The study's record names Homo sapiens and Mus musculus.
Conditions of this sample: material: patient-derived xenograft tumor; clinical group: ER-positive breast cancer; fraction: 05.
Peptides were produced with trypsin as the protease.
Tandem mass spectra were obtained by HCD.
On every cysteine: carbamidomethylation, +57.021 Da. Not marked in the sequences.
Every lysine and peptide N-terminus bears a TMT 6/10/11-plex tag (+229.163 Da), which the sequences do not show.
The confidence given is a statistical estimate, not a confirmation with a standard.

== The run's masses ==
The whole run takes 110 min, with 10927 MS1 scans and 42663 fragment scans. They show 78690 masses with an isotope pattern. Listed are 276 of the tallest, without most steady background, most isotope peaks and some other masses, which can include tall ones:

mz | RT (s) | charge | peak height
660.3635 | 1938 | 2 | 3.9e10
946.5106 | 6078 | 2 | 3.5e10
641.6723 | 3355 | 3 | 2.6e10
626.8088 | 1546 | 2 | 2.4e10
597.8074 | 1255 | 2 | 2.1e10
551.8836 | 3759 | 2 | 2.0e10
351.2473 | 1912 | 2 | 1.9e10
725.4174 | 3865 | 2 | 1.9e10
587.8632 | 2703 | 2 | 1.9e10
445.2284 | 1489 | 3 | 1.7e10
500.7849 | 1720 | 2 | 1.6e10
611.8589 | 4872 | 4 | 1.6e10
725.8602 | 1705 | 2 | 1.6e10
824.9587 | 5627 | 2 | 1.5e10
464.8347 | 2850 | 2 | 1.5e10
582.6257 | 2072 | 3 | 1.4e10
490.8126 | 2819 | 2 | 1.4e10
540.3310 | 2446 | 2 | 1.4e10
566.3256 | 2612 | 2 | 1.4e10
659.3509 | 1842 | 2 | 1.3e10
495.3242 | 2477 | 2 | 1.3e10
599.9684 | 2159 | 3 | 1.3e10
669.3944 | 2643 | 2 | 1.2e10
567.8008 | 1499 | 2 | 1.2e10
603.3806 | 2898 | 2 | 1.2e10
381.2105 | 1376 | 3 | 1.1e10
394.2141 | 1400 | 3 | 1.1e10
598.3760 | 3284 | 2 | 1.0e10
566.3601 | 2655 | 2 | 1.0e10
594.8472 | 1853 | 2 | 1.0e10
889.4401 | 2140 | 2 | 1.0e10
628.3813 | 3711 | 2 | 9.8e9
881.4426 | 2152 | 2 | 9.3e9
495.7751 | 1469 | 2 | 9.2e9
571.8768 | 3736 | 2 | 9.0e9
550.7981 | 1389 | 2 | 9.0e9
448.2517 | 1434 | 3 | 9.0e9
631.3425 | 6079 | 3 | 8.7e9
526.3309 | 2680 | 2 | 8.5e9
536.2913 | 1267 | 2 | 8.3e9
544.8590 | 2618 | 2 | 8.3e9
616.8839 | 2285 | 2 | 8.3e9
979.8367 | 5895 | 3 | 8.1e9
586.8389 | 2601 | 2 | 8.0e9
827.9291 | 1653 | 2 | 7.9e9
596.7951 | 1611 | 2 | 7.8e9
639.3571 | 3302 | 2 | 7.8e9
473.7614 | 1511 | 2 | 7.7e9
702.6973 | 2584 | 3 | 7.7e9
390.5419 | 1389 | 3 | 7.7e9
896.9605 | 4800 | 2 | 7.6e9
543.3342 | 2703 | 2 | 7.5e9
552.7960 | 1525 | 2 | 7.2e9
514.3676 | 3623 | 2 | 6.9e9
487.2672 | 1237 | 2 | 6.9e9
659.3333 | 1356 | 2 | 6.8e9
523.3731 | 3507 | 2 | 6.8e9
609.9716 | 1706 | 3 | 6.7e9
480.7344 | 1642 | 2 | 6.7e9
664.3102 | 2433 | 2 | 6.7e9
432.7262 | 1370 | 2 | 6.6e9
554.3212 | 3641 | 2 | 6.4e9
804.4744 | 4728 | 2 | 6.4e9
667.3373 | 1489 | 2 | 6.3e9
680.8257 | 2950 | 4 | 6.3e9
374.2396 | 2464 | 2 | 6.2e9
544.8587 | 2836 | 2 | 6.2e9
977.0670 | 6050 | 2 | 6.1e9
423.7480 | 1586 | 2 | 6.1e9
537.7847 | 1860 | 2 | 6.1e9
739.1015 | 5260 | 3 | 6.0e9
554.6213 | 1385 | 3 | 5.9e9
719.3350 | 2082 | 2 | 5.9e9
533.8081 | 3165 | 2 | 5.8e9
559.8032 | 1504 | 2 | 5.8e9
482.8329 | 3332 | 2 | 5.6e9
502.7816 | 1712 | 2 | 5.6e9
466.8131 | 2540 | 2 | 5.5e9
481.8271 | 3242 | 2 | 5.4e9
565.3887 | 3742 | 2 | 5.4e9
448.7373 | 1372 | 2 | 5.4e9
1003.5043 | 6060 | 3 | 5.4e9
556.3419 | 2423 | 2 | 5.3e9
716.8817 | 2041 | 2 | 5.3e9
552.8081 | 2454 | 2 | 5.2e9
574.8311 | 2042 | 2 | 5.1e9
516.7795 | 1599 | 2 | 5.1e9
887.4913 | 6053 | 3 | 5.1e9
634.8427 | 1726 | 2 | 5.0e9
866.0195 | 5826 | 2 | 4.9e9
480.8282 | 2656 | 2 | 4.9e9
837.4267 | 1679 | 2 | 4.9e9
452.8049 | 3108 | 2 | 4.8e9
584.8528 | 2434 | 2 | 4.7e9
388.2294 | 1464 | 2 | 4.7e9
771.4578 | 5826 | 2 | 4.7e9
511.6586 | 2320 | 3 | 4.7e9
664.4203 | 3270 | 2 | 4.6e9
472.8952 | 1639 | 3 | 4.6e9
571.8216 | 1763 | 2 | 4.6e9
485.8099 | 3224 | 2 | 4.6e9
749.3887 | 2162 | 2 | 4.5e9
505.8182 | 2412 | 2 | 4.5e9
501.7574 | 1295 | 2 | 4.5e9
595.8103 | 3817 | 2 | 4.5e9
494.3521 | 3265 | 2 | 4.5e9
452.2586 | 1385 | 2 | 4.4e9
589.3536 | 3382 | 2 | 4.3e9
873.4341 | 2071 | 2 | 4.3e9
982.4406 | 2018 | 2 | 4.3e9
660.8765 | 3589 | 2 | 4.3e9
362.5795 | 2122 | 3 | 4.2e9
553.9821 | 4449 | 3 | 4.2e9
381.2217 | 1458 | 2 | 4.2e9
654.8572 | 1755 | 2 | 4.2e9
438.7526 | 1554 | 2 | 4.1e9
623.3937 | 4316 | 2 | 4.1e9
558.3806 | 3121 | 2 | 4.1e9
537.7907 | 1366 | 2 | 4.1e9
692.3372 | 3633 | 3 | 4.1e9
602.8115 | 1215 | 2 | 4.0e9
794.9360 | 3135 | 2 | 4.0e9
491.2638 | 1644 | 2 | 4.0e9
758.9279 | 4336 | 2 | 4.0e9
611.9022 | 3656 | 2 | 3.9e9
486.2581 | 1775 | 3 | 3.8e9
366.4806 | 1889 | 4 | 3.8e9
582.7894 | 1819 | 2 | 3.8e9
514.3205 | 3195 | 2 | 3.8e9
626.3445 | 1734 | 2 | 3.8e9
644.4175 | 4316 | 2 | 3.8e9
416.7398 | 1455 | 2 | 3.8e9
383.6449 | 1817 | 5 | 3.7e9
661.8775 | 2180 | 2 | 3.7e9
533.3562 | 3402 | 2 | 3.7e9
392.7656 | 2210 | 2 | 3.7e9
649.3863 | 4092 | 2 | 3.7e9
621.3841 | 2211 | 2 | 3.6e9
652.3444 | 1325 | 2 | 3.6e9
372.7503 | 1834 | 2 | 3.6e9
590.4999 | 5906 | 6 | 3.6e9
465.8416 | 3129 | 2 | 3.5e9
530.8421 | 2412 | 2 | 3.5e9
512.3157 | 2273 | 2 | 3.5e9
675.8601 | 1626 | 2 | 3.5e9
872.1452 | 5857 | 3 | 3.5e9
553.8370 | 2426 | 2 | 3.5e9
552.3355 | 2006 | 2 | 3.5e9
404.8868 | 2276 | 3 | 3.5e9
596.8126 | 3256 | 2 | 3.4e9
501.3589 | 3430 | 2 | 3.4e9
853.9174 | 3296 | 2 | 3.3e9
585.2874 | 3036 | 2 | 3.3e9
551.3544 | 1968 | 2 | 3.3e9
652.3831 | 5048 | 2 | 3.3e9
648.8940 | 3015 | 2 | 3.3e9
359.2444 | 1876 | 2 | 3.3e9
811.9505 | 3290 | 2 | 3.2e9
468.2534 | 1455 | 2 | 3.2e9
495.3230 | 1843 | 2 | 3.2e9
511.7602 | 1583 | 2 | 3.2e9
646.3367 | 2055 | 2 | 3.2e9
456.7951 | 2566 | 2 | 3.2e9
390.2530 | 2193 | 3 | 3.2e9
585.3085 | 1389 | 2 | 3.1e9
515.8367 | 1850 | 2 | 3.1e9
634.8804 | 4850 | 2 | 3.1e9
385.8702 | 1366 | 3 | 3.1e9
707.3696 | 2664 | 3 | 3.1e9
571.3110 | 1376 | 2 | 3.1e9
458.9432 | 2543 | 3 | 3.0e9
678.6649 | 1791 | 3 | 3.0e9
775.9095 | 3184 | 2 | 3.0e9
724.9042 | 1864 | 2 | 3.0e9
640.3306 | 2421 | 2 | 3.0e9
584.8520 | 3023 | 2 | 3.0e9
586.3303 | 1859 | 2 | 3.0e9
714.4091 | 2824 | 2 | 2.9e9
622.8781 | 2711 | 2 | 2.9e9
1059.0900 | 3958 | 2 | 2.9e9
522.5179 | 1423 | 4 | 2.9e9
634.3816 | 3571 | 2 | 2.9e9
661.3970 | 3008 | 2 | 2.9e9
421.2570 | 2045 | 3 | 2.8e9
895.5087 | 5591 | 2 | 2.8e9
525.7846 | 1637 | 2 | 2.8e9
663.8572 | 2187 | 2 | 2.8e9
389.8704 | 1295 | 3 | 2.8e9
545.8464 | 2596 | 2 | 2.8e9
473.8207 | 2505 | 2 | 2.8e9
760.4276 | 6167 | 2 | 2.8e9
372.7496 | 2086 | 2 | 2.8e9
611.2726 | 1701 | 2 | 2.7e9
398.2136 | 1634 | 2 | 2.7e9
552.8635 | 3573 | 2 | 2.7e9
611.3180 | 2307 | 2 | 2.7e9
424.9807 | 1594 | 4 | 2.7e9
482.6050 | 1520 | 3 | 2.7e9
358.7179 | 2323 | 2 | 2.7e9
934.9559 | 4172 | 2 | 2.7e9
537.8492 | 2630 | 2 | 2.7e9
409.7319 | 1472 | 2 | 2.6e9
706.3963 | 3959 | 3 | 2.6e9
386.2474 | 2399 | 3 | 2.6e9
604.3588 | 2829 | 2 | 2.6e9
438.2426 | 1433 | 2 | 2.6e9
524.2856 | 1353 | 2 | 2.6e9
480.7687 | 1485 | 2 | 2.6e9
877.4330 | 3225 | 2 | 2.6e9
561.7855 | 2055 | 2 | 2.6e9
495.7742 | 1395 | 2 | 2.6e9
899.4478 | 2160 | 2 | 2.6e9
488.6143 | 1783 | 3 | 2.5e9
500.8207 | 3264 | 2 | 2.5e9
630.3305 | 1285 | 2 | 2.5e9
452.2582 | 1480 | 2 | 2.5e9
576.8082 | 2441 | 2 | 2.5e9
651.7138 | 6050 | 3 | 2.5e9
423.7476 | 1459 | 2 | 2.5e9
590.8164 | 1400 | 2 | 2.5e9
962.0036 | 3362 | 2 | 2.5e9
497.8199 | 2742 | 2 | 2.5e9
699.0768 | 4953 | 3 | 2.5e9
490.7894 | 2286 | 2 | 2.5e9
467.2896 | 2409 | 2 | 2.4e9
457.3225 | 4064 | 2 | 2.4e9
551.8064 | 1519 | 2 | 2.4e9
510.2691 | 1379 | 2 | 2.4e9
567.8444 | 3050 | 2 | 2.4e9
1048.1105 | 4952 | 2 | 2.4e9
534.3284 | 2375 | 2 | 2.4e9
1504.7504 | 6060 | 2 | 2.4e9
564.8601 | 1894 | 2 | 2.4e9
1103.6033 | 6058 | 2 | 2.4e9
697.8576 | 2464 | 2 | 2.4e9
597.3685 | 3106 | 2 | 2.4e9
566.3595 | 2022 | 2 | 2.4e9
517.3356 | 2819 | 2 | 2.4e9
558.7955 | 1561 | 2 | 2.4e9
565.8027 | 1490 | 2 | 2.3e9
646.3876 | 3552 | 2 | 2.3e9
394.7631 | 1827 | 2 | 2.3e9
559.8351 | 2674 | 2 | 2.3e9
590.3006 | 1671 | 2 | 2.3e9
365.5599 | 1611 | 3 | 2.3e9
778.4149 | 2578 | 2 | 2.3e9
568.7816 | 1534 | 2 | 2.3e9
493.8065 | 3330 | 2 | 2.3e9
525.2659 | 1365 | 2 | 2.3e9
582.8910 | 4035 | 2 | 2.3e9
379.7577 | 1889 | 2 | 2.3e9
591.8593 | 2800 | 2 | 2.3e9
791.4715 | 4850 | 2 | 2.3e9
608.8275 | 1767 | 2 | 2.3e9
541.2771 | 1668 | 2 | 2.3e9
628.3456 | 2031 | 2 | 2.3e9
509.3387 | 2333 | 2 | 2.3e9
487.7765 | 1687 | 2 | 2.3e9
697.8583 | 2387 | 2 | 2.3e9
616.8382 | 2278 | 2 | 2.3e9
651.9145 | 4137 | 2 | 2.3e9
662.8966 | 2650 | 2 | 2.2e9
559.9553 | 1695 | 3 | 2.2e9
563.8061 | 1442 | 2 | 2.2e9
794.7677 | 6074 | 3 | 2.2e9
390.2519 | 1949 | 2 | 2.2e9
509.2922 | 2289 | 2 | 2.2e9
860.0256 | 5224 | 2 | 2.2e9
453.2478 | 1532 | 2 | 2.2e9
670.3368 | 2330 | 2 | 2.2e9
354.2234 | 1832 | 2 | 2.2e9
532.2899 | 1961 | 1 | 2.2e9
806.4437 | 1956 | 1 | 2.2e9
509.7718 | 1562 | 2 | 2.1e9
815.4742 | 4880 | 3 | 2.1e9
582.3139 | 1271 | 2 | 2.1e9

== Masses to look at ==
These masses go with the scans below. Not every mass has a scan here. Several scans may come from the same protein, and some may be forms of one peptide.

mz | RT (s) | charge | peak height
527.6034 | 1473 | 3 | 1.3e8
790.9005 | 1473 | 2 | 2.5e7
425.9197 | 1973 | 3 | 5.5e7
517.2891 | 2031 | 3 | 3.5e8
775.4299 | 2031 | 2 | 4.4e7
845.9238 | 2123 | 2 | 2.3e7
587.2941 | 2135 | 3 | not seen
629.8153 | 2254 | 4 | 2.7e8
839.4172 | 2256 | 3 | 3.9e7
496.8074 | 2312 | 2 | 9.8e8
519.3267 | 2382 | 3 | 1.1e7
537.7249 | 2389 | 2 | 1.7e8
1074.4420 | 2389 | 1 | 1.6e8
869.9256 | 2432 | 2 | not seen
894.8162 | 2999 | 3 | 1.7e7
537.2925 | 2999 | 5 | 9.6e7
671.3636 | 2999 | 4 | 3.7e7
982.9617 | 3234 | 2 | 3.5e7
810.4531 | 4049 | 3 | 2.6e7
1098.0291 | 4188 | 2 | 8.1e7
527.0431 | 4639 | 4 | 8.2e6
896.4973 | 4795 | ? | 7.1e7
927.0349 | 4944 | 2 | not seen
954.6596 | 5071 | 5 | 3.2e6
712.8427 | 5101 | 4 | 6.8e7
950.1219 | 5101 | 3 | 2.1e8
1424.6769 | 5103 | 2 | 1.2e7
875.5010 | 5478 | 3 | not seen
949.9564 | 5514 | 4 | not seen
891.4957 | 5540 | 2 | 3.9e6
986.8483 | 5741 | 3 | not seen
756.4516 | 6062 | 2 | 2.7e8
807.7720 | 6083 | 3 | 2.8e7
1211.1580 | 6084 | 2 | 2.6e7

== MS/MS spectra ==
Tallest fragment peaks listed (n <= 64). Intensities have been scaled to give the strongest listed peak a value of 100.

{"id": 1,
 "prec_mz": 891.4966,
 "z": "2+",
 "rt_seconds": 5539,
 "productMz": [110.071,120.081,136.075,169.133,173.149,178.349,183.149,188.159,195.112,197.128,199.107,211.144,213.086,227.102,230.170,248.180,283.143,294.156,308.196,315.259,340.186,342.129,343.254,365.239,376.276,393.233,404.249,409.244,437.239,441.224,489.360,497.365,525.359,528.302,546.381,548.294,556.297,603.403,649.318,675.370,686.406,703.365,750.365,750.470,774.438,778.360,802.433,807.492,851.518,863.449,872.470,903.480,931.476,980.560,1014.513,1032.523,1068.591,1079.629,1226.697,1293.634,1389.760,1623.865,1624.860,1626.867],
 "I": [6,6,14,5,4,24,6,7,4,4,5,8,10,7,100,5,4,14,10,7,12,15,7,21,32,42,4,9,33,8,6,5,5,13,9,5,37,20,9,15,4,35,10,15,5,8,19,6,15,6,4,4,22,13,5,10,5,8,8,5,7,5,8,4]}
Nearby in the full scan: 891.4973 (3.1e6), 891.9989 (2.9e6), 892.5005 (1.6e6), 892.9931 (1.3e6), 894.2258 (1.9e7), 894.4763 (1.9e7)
Suggested sequence: YYFVETFGGLK
Estimated confidence: 99%
Close rivals: none
From: Collagen alpha-6(VI) chain (Col6a6, Q8C6K9, Mus musculus)
Identified fragments: 120.081: imm(F), 136.075: imm(Y), 230.170: whole tag, 365.239: a1, 376.276: y1, 393.233: b1, 489.360: y2, 528.302: a2, 546.381: y3, 556.297: b2, 603.403: y4, 675.370: a3, 703.365: b3, 750.470: y5, 774.438: a4, 802.433: b4, 851.518: y6, 903.480: a5, 931.476: b5, 980.560: y7, 1014.513: b6-H2O, 1032.523: b6, 1079.629: y8, 1226.697: y9, 1293.634: b9, 1389.760: y10

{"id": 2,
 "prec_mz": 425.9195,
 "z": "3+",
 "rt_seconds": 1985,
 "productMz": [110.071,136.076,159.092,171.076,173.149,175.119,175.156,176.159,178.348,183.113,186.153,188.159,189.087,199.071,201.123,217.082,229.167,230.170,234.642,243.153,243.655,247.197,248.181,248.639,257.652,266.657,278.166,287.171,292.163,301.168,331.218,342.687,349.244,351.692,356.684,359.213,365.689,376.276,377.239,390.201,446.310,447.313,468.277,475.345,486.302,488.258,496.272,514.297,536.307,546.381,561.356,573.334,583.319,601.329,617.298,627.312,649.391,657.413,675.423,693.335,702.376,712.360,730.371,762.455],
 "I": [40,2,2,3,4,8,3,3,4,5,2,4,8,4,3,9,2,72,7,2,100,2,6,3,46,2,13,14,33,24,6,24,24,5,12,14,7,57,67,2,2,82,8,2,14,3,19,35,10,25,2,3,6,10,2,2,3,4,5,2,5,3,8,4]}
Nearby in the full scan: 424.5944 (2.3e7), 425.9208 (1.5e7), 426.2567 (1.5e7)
Suggested sequence: FHSEVAK
Estimated confidence: 99%
Close rivals: none
From: ADP-ribosylation factor-binding protein GGA2 (GGA2, Q9UJY4)
Identified fragments: 110.071: imm(H), 189.087: int(SE-CO), 199.071: int(SE-H2O), 217.082: int(SE), 230.170: whole tag, 257.652: b2++, 292.163: b3-H2O++, 301.168: b3++, 349.244: a1, 356.684: b4-H2O++, 365.689: b4++, 376.276: y1, 377.239: b1, 447.313: y2, 486.302: a2, 514.297: b2, 546.381: y3, 573.334: a3, 583.319: b3-H2O, 601.329: b3, 657.413: y4-H2O, 675.423: y4, 702.376: a4, 712.360: b4-H2O, 730.371: b4, 762.455: y5

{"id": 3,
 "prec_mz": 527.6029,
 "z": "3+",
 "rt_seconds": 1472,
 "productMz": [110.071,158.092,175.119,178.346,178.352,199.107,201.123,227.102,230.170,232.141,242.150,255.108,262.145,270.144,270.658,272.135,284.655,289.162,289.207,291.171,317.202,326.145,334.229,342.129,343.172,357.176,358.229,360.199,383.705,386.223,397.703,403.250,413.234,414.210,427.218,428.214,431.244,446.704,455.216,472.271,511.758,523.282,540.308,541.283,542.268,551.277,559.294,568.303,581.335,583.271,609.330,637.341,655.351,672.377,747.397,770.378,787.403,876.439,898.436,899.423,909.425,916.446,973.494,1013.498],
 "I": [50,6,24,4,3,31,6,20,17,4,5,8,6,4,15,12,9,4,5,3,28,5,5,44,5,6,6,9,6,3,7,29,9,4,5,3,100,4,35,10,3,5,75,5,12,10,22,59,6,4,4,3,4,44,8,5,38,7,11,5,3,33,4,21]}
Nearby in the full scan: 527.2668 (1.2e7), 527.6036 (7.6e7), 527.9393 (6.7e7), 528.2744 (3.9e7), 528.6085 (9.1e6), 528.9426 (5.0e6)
Suggested sequence: SNHPEDLQAANR
Estimated confidence: 99%
Close rivals: none
From: ADP-ribosylation factor-binding protein GGA2 (GGA2, Q9UJY4)
Identified fragments: 110.071: imm(H), 158.092: y1-NH3, 175.119: y1, 199.107: int(PE-CO), 227.102: int(PE), 230.170: whole tag, 242.150: int(LQ), 272.135: y2-NH3, 284.655: b3++, 289.162: y2, 289.207: a1, 317.202: b1, 342.129: int(PED), 343.172: y3-NH3, 357.176: int(DLQ), 360.199: y3, 397.703: b5++, 403.250: a2, 413.234: b2-H2O, 414.210: y4-NH3, 428.214: int(DLQA), 431.244: b2, 446.704: b6-NH3++, 455.216: b6++, 511.758: b7++, 540.308: a3, 542.268: y5-NH3, 551.277: b3-NH3, 559.294: y5, 568.303: b3, 583.271: int(PEDLQ), 655.351: y6-NH3, 672.377: y6, 770.378: y7-NH3, 787.403: y7, 898.436: y8-H2O, 899.423: y8-NH3, 909.425: b6, 916.446: y8, 1013.498: y9

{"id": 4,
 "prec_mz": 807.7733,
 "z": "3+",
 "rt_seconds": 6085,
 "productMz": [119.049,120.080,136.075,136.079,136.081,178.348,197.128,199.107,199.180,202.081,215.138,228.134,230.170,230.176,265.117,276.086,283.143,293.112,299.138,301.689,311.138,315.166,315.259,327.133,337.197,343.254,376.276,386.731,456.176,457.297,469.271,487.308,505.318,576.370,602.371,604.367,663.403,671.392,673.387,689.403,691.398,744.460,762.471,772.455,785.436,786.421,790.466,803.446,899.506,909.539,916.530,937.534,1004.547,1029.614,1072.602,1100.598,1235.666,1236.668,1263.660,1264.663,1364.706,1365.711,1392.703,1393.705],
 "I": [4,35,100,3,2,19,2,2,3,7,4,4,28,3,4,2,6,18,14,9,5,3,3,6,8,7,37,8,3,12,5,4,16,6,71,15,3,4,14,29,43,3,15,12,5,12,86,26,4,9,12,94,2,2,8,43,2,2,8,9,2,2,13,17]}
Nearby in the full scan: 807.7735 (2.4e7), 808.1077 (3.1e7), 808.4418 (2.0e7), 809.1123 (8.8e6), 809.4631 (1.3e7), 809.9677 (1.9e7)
Suggested sequence: LNFSVFYYEILNSPEK
Estimated confidence: 99%
Close rivals: none
From: 14-3-3 protein zeta/delta (YWHAZ, P63104) (or a close relative)
Identified fragments: 120.080: imm(F), 136.075: imm(Y), 202.081: int(NS), 228.134: int(LN), 230.170: whole tag, 265.117: int(YE-CO), 283.143: int(FY-CO), 293.112: int(YE), 299.138: int(YY-CO), 301.689: y3++, 311.138: int(FY), 315.166: int(LNS), 315.259: a1, 327.133: int(YY), 343.254: b1, 376.276: y1, 456.176: int(YYE), 457.297: b2, 487.308: y2-H2O, 505.318: y2, 576.370: a3, 602.371: y3, 604.367: b3, 663.403: a4, 671.392: y4-H2O, 673.387: b4-H2O, 689.403: y4, 691.398: b4, 762.471: a5, 772.455: b5-H2O, 785.436: y5-H2O, 786.421: y5-NH3, 790.466: b5, 803.446: y5, 899.506: y6-NH3, 909.539: a6, 916.530: y6, 937.534: b6, 1029.614: y7, 1072.602: a7, 1100.598: b7, 1235.666: a8, 1236.668: a8 isotope, 1263.660: b8, 1264.663: b8 isotope, 1364.706: a9, 1365.711: a9 isotope, 1392.703: b9, 1393.705: b9 isotope

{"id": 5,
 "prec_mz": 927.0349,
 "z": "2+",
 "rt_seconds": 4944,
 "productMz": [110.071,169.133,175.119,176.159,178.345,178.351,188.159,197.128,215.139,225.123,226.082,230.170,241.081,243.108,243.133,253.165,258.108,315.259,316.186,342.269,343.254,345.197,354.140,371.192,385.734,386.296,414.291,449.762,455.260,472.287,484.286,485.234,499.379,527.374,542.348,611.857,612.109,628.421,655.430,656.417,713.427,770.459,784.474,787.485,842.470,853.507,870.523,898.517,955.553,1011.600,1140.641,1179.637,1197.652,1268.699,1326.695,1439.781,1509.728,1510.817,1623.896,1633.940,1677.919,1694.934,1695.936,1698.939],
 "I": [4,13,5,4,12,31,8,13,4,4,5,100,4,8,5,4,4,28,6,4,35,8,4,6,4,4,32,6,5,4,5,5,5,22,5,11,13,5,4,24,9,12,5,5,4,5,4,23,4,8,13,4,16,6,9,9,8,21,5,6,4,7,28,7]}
Suggested sequence: IALENQLEQLRPVT
Estimated confidence: 99%
Close rivals: none
From: RalBP1-associated Eps domain-containing protein 2 (REPS2, Q8NFH8)
Identified fragments: 169.133: int(PV-CO), 197.128: int(PV), 215.139: int(LE-CO), 225.123: int(LE-H2O), 230.170: whole tag, 243.108: int(NQ), 243.133: int(LE), 258.108: int(EQ), 315.259: a1, 316.186: y3, 343.254: b1, 371.192: int(QLE), 386.296: a2, 414.291: b2, 455.260: y4-NH3, 472.287: y4, 485.234: int(LENQ), 499.379: a3, 527.374: b3, 628.421: a4, 656.417: b4, 713.427: y6, 770.459: b5, 842.470: y7, 870.523: a6, 898.517: b6, 955.553: y8, 1011.600: b7, 1140.641: b8, 1179.637: y10-H2O, 1197.652: y10, 1268.699: b9, 1326.695: y11, 1439.781: y12, 1510.817: y13

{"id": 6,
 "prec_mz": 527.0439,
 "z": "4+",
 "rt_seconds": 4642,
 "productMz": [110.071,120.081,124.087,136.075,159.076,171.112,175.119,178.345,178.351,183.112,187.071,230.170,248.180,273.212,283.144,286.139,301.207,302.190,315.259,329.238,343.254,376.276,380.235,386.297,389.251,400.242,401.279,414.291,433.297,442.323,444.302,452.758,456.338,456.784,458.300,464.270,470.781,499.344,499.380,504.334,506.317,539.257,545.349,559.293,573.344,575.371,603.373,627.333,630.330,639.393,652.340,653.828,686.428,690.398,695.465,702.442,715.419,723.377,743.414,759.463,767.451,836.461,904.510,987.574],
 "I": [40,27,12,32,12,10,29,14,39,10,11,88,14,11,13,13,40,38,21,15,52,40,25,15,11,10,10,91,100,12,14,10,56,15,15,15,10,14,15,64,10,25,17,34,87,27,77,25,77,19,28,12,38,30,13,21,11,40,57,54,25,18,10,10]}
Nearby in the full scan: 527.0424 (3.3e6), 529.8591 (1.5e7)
Suggested sequence: LTELLGESEHQLHLTR
Estimated confidence: 99%
Close rivals: none
From: Serologically defined colon cancer antigen 8 (SDCCAG8, Q86SQ7)
Identified fragments: 110.071: imm(H), 175.119: y1, 230.170: whole tag, 315.259: a1, 343.254: b1, 389.251: y3, 444.302: b2, 452.758: y7++, 545.349: a3, 573.344: b3, 639.393: y5, 653.828: y11++, 686.428: b4, 767.451: y6, 904.510: y7

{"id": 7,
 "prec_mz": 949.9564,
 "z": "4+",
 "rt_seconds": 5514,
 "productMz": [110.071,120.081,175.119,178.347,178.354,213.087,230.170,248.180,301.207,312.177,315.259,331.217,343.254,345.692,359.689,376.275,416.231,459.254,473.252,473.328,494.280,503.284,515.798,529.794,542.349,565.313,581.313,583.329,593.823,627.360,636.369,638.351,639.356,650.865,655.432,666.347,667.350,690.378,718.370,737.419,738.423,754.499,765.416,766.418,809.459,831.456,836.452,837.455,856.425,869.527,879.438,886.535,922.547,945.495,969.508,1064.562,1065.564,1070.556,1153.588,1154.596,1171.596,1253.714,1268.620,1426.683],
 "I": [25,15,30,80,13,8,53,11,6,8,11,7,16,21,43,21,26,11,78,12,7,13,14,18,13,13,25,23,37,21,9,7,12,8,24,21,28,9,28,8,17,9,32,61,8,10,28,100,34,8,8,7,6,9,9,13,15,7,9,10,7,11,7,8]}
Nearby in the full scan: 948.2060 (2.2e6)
Suggested sequence: TYSHLNIAGLVGSIDNDFCGTDM(ox)TIGTDSALHR
Estimated confidence: 90%
Close rivals: none
From: ATP-dependent 6-phosphofructokinase, liver type (PFKL, P17858)
Identified fragments: 110.071: imm(H), 120.081: imm(F), 175.119: y1, 230.170: whole tag, 312.177: y2, 331.217: b1, 359.689: b4++, 416.231: b5++, 473.252: b6++, 494.280: b2, 529.794: b7++, 565.313: b8++, 581.313: b3, 583.329: y5, 593.823: b9++, 690.378: a4, 718.370: b4, 831.456: b5, 856.425: y8, 945.495: b6, 969.508: y9, 1070.556: y10, 1153.588: y11-CH4SO, 1154.596: y11-CH4SO isotope, 1268.620: y12-CH4SO, 1426.683: y14-CH4SO

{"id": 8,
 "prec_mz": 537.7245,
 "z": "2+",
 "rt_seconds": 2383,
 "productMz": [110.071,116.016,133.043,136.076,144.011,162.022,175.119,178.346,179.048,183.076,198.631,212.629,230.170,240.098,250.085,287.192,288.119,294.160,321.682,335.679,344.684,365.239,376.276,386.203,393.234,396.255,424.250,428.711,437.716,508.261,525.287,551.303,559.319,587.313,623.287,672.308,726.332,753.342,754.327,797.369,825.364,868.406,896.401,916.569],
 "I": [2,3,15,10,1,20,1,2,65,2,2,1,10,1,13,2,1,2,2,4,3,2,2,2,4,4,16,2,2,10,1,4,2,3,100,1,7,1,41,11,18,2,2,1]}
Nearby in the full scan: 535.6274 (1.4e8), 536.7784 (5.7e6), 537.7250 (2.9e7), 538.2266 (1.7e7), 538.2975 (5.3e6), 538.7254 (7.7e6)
Suggested sequence: YDDMAAC
Estimated confidence: 99%
Close rivals: none
From: 14-3-3 protein zeta/delta (YWHAZ, P63104)
Identified fragments: 133.043: imm(C(cam)), 136.076: imm(Y), 179.048: y1, 230.170: whole tag, 250.085: y2, 365.239: a1, 393.234: b1, 508.261: b2, 623.287: b3, 726.332: a4, 754.327: b4, 797.369: a5, 825.364: b5, 868.406: a6, 896.401: b6

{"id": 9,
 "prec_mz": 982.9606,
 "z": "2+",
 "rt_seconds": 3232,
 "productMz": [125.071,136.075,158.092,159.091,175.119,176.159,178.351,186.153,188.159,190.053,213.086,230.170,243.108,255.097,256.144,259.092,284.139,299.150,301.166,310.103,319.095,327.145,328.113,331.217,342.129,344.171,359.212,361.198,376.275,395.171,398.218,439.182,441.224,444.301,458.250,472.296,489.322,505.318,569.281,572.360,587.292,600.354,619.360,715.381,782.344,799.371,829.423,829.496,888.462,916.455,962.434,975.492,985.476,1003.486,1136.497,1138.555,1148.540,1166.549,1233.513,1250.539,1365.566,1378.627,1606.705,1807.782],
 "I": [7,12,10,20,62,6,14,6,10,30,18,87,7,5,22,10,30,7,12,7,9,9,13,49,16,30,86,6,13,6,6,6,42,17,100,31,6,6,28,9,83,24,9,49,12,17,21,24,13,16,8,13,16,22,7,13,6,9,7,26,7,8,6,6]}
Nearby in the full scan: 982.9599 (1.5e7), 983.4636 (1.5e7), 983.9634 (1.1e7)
Suggested sequence: ELQDNSSYPDEPWR
Estimated confidence: 99%
Close rivals: none
From: RalBP1-associated Eps domain-containing protein 2 (REPS2, Q8NFH8)
Identified fragments: 136.075: imm(Y), 158.092: y1-NH3, 159.091: imm(W), 175.119: y1, 213.086: int(PD), 230.170: whole tag, 256.144: int(PW-CO), 284.139: int(PW), 331.217: a1, 342.129: int(PDE), 344.171: y2-NH3, 359.212: b1, 361.198: y2, 439.182: int(PDEP), 441.224: y3-NH3, 444.301: a2, 458.250: y3, 472.296: b2, 569.281: y4-H2O, 572.360: a3, 587.292: y4, 600.354: b3, 715.381: b4, 782.344: y6-NH3, 799.371: y6, 829.423: b5, 888.462: a6, 916.455: b6, 962.434: y7, 975.492: a7, 985.476: b7-H2O, 1003.486: b7, 1136.497: y9, 1138.555: a8, 1148.540: b8-H2O, 1166.549: b8, 1233.513: y10-NH3, 1250.539: y10, 1365.566: y11, 1378.627: b10, 1606.705: y13

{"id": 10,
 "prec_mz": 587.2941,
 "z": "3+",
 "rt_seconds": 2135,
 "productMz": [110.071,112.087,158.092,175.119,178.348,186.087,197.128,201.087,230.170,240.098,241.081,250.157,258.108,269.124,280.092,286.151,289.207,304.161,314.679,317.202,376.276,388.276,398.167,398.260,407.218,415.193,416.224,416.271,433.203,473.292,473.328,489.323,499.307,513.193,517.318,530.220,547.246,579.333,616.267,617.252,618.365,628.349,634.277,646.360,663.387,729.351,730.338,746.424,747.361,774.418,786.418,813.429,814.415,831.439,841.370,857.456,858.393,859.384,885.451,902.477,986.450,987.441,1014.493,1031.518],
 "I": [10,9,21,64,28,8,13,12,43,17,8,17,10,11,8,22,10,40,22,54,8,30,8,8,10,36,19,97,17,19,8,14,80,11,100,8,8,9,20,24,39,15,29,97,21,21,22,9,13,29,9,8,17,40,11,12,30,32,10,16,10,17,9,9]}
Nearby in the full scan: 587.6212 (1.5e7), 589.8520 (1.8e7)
Suggested sequence: unknown

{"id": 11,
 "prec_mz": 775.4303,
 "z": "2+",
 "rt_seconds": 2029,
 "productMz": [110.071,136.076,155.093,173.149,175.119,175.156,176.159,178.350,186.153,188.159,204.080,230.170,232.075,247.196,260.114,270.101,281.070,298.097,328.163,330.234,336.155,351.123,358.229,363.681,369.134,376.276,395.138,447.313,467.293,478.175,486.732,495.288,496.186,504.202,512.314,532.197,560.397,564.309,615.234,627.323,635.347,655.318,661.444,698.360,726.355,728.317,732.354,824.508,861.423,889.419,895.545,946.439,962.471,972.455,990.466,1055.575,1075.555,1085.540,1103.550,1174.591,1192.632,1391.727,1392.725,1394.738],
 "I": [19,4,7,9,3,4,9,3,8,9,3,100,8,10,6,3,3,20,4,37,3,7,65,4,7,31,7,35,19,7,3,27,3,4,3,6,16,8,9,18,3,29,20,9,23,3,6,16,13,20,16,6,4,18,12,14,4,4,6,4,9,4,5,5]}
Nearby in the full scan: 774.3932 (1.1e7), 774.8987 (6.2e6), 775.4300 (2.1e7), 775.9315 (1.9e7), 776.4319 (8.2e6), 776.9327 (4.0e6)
Suggested sequence: QHCAYTIAK
Estimated confidence: 99%
Close rivals: none
From: Hydroxysteroid dehydrogenase-like protein 2 (HSDL2, Q6YN16)
Identified fragments: 110.071: imm(H), 136.076: imm(Y), 204.080: int(CA-CO), 230.170: whole tag, 232.075: int(CA), 270.101: int(HC-CO), 298.097: int(HC), 330.234: a1, 336.155: int(AYT), 358.229: b1, 363.681: b4++, 369.134: int(HCA), 376.276: y1, 395.138: int(CAY), 447.313: y2, 467.293: a2, 486.732: b6-H2O++, 495.288: b2, 496.186: int(CAYT), 532.197: int(HCAY), 560.397: y3, 627.323: a3, 655.318: b3, 661.444: y4, 698.360: a4, 726.355: b4, 824.508: y5, 861.423: a5, 889.419: b5, 895.545: y6, 962.471: a6, 972.455: b6-H2O, 990.466: b6, 1055.575: y7, 1075.555: a7, 1085.540: b7-H2O, 1103.550: b7, 1174.591: b8, 1192.632: y8

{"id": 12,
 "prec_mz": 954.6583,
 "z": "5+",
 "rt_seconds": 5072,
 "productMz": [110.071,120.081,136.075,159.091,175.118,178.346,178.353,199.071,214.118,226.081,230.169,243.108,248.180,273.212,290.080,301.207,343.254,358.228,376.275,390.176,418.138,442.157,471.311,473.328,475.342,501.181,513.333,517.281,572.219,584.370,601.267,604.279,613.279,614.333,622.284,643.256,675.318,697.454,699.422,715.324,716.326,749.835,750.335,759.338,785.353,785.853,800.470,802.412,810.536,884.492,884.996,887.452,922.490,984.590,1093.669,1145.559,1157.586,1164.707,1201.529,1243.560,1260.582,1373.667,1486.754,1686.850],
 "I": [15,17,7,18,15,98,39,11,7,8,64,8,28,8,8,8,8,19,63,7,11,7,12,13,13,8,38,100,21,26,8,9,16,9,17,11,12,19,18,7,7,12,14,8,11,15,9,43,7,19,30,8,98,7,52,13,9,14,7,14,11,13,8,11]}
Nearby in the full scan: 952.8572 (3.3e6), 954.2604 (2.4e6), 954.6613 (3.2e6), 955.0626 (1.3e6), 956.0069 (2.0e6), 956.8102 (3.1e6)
Suggested sequence: ATDPSM(ox)SEQDWSAIQNFCEQVNTDPNGPTHAPWLLAHK at M+2
Estimated confidence: 70%
Close rivals: none
From: ADP-ribosylation factor-binding protein GGA2 (GGA2, Q9UJY4), if the peptide is right
Identified fragments: 110.071: imm(H), 120.081: imm(F), 159.091: imm(W), 230.169: whole tag, 273.212: a1, 301.207: b1, 376.275: y1, 390.176: int(QNF), 418.138: int(CEQ), 513.333: y2, 517.281: b3, 584.370: y3, 604.279: int(PNGPTH), 614.333: b4, 697.454: y4, 810.536: y5, 884.492: y14++, 884.996: y14++ isotope, 1093.669: y7, 1164.707: y8, 1243.560: b10-CH4SO

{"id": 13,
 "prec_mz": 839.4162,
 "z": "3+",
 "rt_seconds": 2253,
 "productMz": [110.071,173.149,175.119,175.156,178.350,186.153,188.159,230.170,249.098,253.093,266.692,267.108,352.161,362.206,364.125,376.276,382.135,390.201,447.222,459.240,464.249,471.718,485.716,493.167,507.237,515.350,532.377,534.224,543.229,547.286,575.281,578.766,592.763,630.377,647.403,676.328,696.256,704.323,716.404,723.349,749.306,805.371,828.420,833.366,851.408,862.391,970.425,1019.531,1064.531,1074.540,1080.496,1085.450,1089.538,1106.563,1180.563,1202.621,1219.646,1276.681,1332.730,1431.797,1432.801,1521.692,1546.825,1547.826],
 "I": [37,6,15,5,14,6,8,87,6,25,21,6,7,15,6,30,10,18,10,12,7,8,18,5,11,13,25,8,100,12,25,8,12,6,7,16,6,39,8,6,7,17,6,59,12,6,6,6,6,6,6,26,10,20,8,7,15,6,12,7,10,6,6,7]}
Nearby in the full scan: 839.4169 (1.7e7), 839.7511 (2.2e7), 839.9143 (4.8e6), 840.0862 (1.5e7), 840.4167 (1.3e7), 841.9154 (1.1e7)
Suggested sequence: CGQEEHDVLLSNEEDRK
Estimated confidence: 99%
Close rivals: none
From: Testin (TES, Q9UGI8)
Identified fragments: 110.071: imm(H), 230.170: whole tag, 249.098: int(EH-H2O), 253.093: int(HD), 266.692: y2++, 267.108: int(EH), 352.161: int(HDV), 362.206: a1, 364.125: int(EHD-H2O), 376.276: y1, 382.135: int(EHD), 390.201: b1, 447.222: b2, 485.716: b6++, 515.350: y2-NH3, 532.377: y2, 534.224: b7-H2O++, 543.229: b7++, 547.286: a3, 575.281: b3, 592.763: b8++, 630.377: y3-NH3, 647.403: y3, 676.328: a4, 704.323: b4, 716.404: y10++, 805.371: a5, 833.366: b5, 862.391: b13-NH3++, 970.425: b6, 1019.531: y6, 1085.450: b7, 1089.538: y7-NH3, 1106.563: y7, 1202.621: y8-NH3, 1219.646: y8, 1332.730: y9, 1431.797: y10, 1432.801: y10 isotope, 1546.825: y11, 1547.826: y11 isotope

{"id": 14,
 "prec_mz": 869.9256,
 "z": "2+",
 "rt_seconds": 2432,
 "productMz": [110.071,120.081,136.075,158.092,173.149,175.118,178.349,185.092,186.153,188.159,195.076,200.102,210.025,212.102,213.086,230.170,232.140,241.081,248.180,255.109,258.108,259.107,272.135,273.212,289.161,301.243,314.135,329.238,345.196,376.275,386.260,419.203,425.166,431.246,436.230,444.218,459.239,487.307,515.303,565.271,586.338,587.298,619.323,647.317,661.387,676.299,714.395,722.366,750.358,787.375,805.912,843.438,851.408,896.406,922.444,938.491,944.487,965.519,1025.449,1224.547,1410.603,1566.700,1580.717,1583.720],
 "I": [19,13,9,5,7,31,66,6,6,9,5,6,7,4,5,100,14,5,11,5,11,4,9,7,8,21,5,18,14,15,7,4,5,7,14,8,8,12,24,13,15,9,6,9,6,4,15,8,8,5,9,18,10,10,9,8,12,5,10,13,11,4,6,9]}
Suggested sequence: VGEAQETTEEFNR
Estimated confidence: 99%
Close rivals: none
From: Cyclin-D1-binding protein 1 (CCNDBP1, O95273)
Identified fragments: 120.081: imm(F), 158.092: y1-NH3, 175.118: y1, 230.170: whole tag, 258.108: int(GEA), 272.135: y2-NH3, 289.161: y2, 301.243: a1, 329.238: b1, 386.260: b2, 419.203: y3-NH3, 436.230: y3, 487.307: a3, 515.303: b3, 565.271: y4, 586.338: b4, 676.299: y5-H2O, 714.395: b5, 843.438: b6, 896.406: y7, 944.487: b7, 1025.449: y8, 1224.547: y10, 1410.603: y12

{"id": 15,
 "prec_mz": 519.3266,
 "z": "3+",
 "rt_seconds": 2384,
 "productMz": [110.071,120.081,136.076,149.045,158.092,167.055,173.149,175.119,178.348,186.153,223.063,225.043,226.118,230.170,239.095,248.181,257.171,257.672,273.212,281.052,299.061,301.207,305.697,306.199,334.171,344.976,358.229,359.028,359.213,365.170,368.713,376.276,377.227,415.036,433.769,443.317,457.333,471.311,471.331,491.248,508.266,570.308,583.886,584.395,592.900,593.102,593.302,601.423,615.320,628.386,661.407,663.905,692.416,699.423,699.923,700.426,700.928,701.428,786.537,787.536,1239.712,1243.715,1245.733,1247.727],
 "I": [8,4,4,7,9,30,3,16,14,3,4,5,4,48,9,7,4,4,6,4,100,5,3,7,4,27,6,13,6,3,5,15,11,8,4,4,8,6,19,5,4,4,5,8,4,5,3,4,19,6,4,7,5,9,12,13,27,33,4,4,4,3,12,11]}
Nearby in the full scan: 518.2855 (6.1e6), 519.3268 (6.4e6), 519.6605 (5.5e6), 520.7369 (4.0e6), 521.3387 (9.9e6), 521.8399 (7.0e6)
Suggested sequence: AGLLKPQTGGR
Estimated confidence: 99%
Close rivals: none
From: Vacuolar protein sorting-associated protein 33A (VPS33A, Q96AX1)
Identified fragments: 158.092: y1-NH3, 175.119: y1, 230.170: whole tag, 273.212: a1, 301.207: b1, 358.229: b2, 443.317: a3, 471.311: b3, 471.331: b5++, 583.886: b7++, 584.395: b4, 615.320: y6, 628.386: y10++

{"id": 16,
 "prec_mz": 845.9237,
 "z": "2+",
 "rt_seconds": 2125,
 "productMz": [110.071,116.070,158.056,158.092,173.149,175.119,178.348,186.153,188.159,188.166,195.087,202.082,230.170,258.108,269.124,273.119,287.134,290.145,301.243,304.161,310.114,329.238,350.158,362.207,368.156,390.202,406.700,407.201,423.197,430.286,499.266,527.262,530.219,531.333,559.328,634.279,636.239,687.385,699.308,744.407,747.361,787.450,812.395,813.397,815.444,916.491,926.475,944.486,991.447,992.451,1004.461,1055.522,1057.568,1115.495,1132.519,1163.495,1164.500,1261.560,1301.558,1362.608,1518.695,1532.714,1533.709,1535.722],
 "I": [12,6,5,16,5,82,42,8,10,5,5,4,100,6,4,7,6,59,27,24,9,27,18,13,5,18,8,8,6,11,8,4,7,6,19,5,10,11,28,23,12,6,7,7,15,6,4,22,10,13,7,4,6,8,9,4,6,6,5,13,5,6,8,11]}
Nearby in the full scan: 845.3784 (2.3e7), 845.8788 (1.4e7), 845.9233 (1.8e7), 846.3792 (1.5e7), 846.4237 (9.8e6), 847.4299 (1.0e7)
Suggested sequence: VTEQGAELSNEER
Estimated confidence: 99%
Close rivals: none
From: 14-3-3 protein zeta/delta (YWHAZ, P63104) (or a close relative)
Identified fragments: 158.092: y1-NH3, 175.119: y1, 202.082: int(SN), 230.170: whole tag, 258.108: int(EQ), 287.134: y2-NH3, 301.243: a1, 304.161: y2, 329.238: b1, 430.286: b2, 530.219: y4-NH3, 531.333: a3, 559.328: b3, 634.279: y5, 687.385: b4, 744.407: b5, 747.361: y6, 787.450: a6, 815.444: b6, 916.491: a7, 926.475: b7-H2O, 944.486: b7, 1004.461: y9, 1057.568: b8, 1115.495: y10-NH3, 1132.519: y10, 1261.560: y11, 1362.608: y12

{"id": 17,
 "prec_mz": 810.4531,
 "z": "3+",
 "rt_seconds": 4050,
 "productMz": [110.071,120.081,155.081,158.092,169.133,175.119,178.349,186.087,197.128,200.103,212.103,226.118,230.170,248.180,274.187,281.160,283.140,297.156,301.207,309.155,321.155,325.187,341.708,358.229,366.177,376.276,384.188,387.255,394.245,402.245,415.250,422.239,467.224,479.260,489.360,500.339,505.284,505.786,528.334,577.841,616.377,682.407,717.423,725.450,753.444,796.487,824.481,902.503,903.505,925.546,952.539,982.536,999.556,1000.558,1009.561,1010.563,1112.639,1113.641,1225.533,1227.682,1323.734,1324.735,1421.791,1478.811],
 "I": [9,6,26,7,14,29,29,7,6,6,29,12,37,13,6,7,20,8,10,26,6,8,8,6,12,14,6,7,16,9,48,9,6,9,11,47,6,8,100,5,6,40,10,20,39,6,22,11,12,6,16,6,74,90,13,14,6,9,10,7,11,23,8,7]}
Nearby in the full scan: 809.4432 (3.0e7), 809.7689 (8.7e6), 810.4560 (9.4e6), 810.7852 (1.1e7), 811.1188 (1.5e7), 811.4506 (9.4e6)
Suggested sequence: AGGLPGAAQGPPNLPGQTTIQVR
Estimated confidence: 99%
Close rivals: none
From: RNA-binding protein MEX3D (MEX3D, Q86XN8)
Identified fragments: 155.081: int(PG), 158.092: y1-NH3, 175.119: y1, 186.087: int(QG), 200.103: int(AQ), 212.103: int(PN), 226.118: int(PGA), 230.170: whole tag, 274.187: y2, 283.140: int(QGP), 297.156: int(PGAA), 301.207: b1, 309.155: int(PPN), 325.187: int(PNL), 358.229: b2, 366.177: int(GPPN), 384.188: int(PGQT), 387.255: a3, 402.245: y3, 415.250: b3, 422.239: int(PPNL), 479.260: int(PNLPG), 500.339: a4, 528.334: b4, 616.377: y5, 682.407: b6, 717.423: y6, 725.450: a7, 753.444: b7, 796.487: a8, 824.481: b8, 902.503: y8, 903.505: y8 isotope, 952.539: b9, 982.536: y9-NH3, 999.556: y9, 1000.558: y9 isotope, 1009.561: b10, 1010.563: b10 isotope, 1112.639: y10, 1323.734: y12

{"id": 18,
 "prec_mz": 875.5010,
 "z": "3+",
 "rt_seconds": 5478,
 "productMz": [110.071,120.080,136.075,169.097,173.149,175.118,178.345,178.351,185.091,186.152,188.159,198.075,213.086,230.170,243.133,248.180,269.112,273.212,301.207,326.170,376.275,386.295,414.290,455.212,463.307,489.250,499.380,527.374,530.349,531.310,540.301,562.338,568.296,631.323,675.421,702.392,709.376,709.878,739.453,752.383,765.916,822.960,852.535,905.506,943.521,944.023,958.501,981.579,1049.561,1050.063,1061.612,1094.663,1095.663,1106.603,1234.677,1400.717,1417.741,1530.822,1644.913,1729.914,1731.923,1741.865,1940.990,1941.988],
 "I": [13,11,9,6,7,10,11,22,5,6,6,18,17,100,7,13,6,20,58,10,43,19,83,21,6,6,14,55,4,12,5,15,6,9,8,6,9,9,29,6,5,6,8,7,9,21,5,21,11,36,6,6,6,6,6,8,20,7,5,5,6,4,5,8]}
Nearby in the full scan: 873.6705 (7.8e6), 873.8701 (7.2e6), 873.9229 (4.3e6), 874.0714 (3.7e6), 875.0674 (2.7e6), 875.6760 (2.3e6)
Suggested sequence: ALLPDLEILPSGDRTEIGEK
Estimated confidence: 99%
Close rivals: none
From: Multidrug resistance-associated protein 1 (Abcc1, O35379, Mus musculus)
Identified fragments: 185.091: int(PS), 213.086: int(PD), 230.170: whole tag, 243.133: int(LE), 273.212: a1, 301.207: b1, 326.170: int(LPD), 376.275: y1, 386.295: a2, 414.290: b2, 455.212: int(PDLE), 499.380: a3, 527.374: b3, 531.310: y7++, 562.338: y3, 568.296: int(PDLEI), 675.421: y4, 709.376: y11++, 709.878: y11++ isotope, 739.453: b5, 765.916: y12++, 852.535: b6, 905.506: y6, 943.521: y15++, 981.579: b7, 1049.561: y17++, 1061.612: y7, 1094.663: b8, 1095.663: b8 isotope, 1400.717: y11-NH3, 1417.741: y11, 1530.822: y12

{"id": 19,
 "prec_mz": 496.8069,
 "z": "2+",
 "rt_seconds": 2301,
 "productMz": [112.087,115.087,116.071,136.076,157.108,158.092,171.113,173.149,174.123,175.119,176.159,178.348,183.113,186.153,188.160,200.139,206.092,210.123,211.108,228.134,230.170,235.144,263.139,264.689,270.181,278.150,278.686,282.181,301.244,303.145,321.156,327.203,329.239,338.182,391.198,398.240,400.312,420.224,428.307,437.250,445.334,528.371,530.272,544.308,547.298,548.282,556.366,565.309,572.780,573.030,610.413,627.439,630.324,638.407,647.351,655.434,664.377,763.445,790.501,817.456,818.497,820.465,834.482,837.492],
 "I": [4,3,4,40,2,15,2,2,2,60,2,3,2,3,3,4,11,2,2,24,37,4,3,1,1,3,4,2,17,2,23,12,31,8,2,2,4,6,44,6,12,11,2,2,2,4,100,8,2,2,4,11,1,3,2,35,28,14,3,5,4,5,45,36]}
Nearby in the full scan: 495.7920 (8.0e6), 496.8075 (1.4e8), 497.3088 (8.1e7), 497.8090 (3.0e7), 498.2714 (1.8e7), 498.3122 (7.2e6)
Suggested sequence: VVGAVYR
Estimated confidence: 95%
Close rivals: none
From: Multidrug resistance-associated protein 1 (Abcc1, O35379, Mus musculus)
Identified fragments: 112.087: imm(R-NH3), 136.076: imm(Y), 157.108: y1-H2O, 158.092: y1-NH3, 171.113: int(AV), 175.119: y1, 228.134: int(VGA), 230.170: whole tag, 235.144: int(VY-CO), 263.139: int(VY), 301.244: a1, 321.156: y2-NH3, 327.203: int(VGAV), 329.239: b1, 338.182: y2, 391.198: int(GAVY), 400.312: a2, 420.224: y3-NH3, 428.307: b2, 437.250: y3, 528.371: a4, 548.282: y5-NH3, 556.366: b4, 565.309: y5, 627.439: a5, 647.351: y6-NH3, 655.434: b5, 664.377: y6, 790.501: a6, 818.497: b6

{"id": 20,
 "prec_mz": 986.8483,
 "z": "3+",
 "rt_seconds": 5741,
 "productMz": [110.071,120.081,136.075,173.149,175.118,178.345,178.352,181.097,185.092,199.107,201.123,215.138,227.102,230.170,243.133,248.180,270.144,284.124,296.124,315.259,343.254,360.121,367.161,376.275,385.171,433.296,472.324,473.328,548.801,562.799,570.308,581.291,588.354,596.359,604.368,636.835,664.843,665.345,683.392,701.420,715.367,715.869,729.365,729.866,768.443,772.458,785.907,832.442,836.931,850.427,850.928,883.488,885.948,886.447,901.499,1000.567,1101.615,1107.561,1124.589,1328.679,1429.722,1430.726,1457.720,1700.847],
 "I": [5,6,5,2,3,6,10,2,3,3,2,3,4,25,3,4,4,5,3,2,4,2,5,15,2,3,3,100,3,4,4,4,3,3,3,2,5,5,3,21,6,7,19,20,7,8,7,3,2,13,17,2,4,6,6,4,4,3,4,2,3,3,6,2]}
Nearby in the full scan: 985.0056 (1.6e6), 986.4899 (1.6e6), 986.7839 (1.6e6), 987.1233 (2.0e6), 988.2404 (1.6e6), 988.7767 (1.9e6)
Suggested sequence: IREYFGEFGEIEAIELPM(ox)DPK at M+1
Estimated confidence: 90%
Close rivals: IREYFGEFGEIEAIELP(ox)MDPK at M+1, 5%
The doubt is over which residue is modified.
From: Heterogeneous nuclear ribonucleoprotein A/B (HNRNPAB, Q99729)
Identified fragments for the leading candidate: 120.081: imm(F), 136.075: imm(Y), 215.138: int(EI-CO), 230.170: whole tag, 243.133: int(EI), 315.259: a1, 343.254: b1, 360.121: int(PM(ox)D), 376.275: y1, 473.328: y2, 562.799: b7++, 588.354: y3, 664.843: b9++, 665.345: b9++ isotope, 729.365: b10++, 729.866: b10++ isotope, 768.443: y5-CH4SO, 785.907: b11++, 832.442: y5, 850.427: b12++, 850.928: b12++ isotope, 885.948: b13++, 886.447: b13++ isotope, 1107.561: b7-NH3, 1124.589: b7, 1328.679: b9, 1429.722: a10, 1430.726: a10 isotope, 1457.720: b10

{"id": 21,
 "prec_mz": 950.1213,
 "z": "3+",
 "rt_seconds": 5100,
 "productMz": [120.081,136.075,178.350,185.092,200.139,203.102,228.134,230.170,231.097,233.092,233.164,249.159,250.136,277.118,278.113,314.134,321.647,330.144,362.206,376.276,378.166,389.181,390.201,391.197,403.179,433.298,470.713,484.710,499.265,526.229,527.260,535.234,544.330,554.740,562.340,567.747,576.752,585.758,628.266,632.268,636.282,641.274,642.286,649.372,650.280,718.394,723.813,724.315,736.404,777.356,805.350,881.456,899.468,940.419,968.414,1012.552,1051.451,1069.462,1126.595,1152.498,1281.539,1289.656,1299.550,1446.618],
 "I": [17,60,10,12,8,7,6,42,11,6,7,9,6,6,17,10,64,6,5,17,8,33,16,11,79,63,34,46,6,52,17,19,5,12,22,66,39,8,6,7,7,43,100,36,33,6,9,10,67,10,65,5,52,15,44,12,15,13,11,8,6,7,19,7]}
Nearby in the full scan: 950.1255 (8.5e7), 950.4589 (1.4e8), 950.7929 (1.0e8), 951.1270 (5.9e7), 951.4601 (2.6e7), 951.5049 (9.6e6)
Suggested sequence: CHDYYTTEFLYNLYSSEGK
Estimated confidence: 99%
Close rivals: none
From: ATP-dependent 6-phosphofructokinase, liver type (PFKL, P17858)
Identified fragments: 120.081: imm(F), 136.075: imm(Y), 185.092: int(TT-H2O), 200.139: int(NL-CO), 203.102: int(TT), 228.134: int(NL), 230.170: whole tag, 231.097: int(TE), 277.118: int(EF), 278.113: int(YN), 321.647: b3++, 362.206: a1, 376.276: y1, 378.166: int(TEF), 390.201: b1, 391.197: int(LYN), 403.179: b4++, 433.298: y2, 484.710: b5++, 499.265: a2, 526.229: b6-H2O++, 527.260: b2, 535.234: b6++, 544.330: y3-H2O, 562.340: y3, 576.752: b7-H2O++, 585.758: b7++, 641.274: b8-H2O++, 642.286: b3, 649.372: y4, 650.280: b8++, 718.394: y5-H2O, 723.813: b9++, 724.315: b9++ isotope, 736.404: y5, 777.356: a4, 805.350: b4, 881.456: y6-H2O, 899.468: y6, 940.419: a5, 968.414: b5, 1012.552: y7, 1051.451: b6-H2O, 1069.462: b6, 1126.595: y8, 1152.498: b7-H2O, 1281.539: b8-H2O, 1289.656: y9, 1299.550: b8, 1446.618: b9

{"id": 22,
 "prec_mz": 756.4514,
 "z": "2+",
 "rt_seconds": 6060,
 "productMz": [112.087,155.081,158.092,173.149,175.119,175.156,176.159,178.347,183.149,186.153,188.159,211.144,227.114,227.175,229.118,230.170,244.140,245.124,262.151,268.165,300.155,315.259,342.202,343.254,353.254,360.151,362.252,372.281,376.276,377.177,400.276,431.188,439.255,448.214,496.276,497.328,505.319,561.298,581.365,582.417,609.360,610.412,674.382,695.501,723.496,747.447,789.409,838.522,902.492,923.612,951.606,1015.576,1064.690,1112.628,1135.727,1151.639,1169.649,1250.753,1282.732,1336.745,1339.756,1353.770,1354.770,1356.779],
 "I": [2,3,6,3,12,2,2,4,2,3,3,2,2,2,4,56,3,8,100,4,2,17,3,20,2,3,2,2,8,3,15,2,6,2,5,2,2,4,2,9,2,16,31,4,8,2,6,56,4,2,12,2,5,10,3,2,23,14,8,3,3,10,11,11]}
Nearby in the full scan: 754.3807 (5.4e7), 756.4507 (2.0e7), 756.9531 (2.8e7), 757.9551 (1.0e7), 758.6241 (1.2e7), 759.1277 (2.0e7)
Suggested sequence: LGPLLDILADSR
Estimated confidence: 99%
Close rivals: none
From: Mannosyl-oligosaccharide glucosidase (MOGS, Q13724)
Identified fragments: 112.087: imm(R-NH3), 155.081: int(GP), 158.092: y1-NH3, 175.119: y1, 183.149: int(PL-CO), 211.144: int(PL), 227.175: int(LL), 229.118: int(LD), 230.170: whole tag, 244.140: y2-H2O, 245.124: y2-NH3, 262.151: y2, 268.165: int(GPL), 300.155: int(LAD), 315.259: a1, 342.202: int(LLD), 343.254: b1, 360.151: y3-NH3, 372.281: a2, 377.177: y3, 400.276: b2, 431.188: y4-NH3, 439.255: int(PLLD), 448.214: y4, 497.328: b3, 561.298: y5, 582.417: a4, 610.412: b4, 674.382: y6, 695.501: a5, 723.496: b5, 747.447: precursor-H2O++, 789.409: y7, 838.522: b6, 902.492: y8, 923.612: a7, 951.606: b7, 1015.576: y9, 1064.690: b8, 1112.628: y10, 1135.727: b9, 1151.639: y11-H2O, 1169.649: y11, 1250.753: b10

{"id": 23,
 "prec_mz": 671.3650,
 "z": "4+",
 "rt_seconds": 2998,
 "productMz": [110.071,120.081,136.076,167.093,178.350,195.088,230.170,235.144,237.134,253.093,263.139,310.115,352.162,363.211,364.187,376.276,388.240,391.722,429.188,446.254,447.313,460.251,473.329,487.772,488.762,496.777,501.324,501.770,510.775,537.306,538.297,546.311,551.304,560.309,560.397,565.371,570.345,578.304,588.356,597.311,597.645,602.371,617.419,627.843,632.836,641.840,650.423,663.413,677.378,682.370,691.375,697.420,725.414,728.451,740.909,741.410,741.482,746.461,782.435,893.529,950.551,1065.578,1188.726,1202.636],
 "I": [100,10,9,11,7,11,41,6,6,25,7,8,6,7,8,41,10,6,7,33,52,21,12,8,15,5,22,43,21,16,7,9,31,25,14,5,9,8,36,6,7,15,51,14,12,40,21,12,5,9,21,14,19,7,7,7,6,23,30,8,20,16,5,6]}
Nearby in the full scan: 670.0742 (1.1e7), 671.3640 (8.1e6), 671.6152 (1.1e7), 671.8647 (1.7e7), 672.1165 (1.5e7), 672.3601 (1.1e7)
Suggested sequence: TGISHGHTVYVVHDGFEGLAK
Estimated confidence: 99%
Close rivals: none
From: ATP-dependent 6-phosphofructokinase, liver type (PFKL, P17858)
Identified fragments: 110.071: imm(H), 120.081: imm(F), 136.076: imm(Y), 167.093: int(HG-CO), 195.088: int(HG), 230.170: whole tag, 235.144: int(VY-CO), 237.134: int(VH), 253.093: int(HD), 263.139: int(VY), 310.115: int(HDG), 352.162: int(VHD), 363.211: b5++, 364.187: int(TVY), 376.276: y1, 388.240: b2, 391.722: b6++, 447.313: y2, 460.251: b7++, 473.329: a3, 501.324: b3, 501.770: b8-H2O++, 510.775: b8++, 551.304: b9-H2O++, 560.309: b9++, 560.397: y3, 570.345: b4-H2O, 578.304: b14+++, 588.356: b4, 597.311: b15+++, 597.645: b15+++ isotope, 617.419: y4, 632.836: b10-H2O++, 641.840: b10++, 682.370: b11-H2O++, 691.375: b11++, 697.420: a5, 725.414: b5, 728.451: y5-H2O, 740.909: b12++, 741.410: b12++ isotope, 746.461: y5, 782.435: b6, 893.529: y6, 950.551: y7, 1065.578: y8, 1202.636: y9

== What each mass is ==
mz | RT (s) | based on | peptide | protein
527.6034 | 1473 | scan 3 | SNHPEDLQAANR | GGA2
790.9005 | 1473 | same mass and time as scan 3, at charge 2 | SNHPEDLQAANR | GGA2
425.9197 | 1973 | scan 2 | FHSEVAK | GGA2
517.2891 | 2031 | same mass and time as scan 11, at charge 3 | QHCAYTIAK | HSDL2
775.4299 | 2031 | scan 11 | QHCAYTIAK | HSDL2
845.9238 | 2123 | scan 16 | VTEQGAELSNEER | YWHAZ (or a close relative)
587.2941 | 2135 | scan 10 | unassigned | -
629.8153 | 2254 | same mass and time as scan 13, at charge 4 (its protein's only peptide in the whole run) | CGQEEHDVLLSNEEDRK | TES (rests on one peptide)
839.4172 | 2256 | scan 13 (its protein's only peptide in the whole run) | CGQEEHDVLLSNEEDRK | TES (rests on one peptide)
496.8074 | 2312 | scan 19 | VVGAVYR | Abcc1
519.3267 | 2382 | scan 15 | AGLLKPQTGGR | VPS33A
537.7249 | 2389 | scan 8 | YDDMAAC | YWHAZ
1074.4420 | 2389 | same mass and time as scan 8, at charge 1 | YDDMAAC | YWHAZ
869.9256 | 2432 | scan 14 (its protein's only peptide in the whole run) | VGEAQETTEEFNR | CCNDBP1 (rests on one peptide)
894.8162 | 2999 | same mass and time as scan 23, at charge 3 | TGISHGHTVYVVHDGFEGLAK | PFKL
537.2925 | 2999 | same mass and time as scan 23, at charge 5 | TGISHGHTVYVVHDGFEGLAK | PFKL
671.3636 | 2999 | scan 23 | TGISHGHTVYVVHDGFEGLAK | PFKL
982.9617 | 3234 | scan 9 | ELQDNSSYPDEPWR | REPS2
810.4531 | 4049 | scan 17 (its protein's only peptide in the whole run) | AGGLPGAAQGPPNLPGQTTIQVR | MEX3D (rests on one peptide)
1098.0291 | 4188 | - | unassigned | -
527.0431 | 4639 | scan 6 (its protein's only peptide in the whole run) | LTELLGESEHQLHLTR | SDCCAG8 (rests on one peptide)
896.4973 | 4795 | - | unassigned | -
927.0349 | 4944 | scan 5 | IALENQLEQLRPVT | REPS2
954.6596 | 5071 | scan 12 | ATDPSM(ox)SEQDWSAIQNFCEQVNTDPNGPTHAPWLLAHK at M+2 (uncertain) | GGA2, if the peptide is right
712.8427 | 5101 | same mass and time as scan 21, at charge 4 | CHDYYTTEFLYNLYSSEGK | PFKL
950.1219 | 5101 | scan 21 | CHDYYTTEFLYNLYSSEGK | PFKL
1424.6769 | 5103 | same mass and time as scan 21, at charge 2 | CHDYYTTEFLYNLYSSEGK | PFKL
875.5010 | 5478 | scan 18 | ALLPDLEILPSGDRTEIGEK | Abcc1
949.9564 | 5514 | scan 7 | TYSHLNIAGLVGSIDNDFCGTDM(ox)TIGTDSALHR | PFKL
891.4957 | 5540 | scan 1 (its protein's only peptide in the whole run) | YYFVETFGGLK | Col6a6 (rests on one peptide)
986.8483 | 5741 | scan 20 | IREYFGEFGEIEAIELPM(ox)DPK at M+1 (site uncertain) | HNRNPAB
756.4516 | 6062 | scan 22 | LGPLLDILADSR | MOGS
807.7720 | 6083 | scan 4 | LNFSVFYYEILNSPEK | YWHAZ (or a close relative)
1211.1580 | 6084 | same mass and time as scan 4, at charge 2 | LNFSVFYYEILNSPEK | YWHAZ (or a close relative)

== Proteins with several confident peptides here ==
- Scans 2 and 3: 2 peptides of ADP-ribosylation factor-binding protein GGA2 (GGA2, Q9UJY4). These scans cover residues 97-103 and 201-212 of its 613 residues. Scan 12 may belong here too.
- Scans 4, 8 and 16: 3 peptides of 14-3-3 protein zeta/delta (YWHAZ, P63104). These scans cover residues 19-25, 29-41 and 172-187 of its 245 residues. 2 of the peptides could also come from a close relative.
- Scans 5 and 9: 2 peptides of RalBP1-associated Eps domain-containing protein 2 (REPS2, Q8NFH8). These scans cover residues 264-277 and 645-658 of its 660 residues.
- Scans 7, 21 and 23: 3 peptides of ATP-dependent 6-phosphofructokinase, liver type (PFKL, P17858). These scans cover residues 152-184, 424-444 and 630-648 of its 780 residues.
- Scans 18 and 19: 2 peptides of Multidrug resistance-associated protein 1 (Abcc1, O35379, Mus musculus). These scans cover residues 400-406 and 745-764 of its 1528 residues.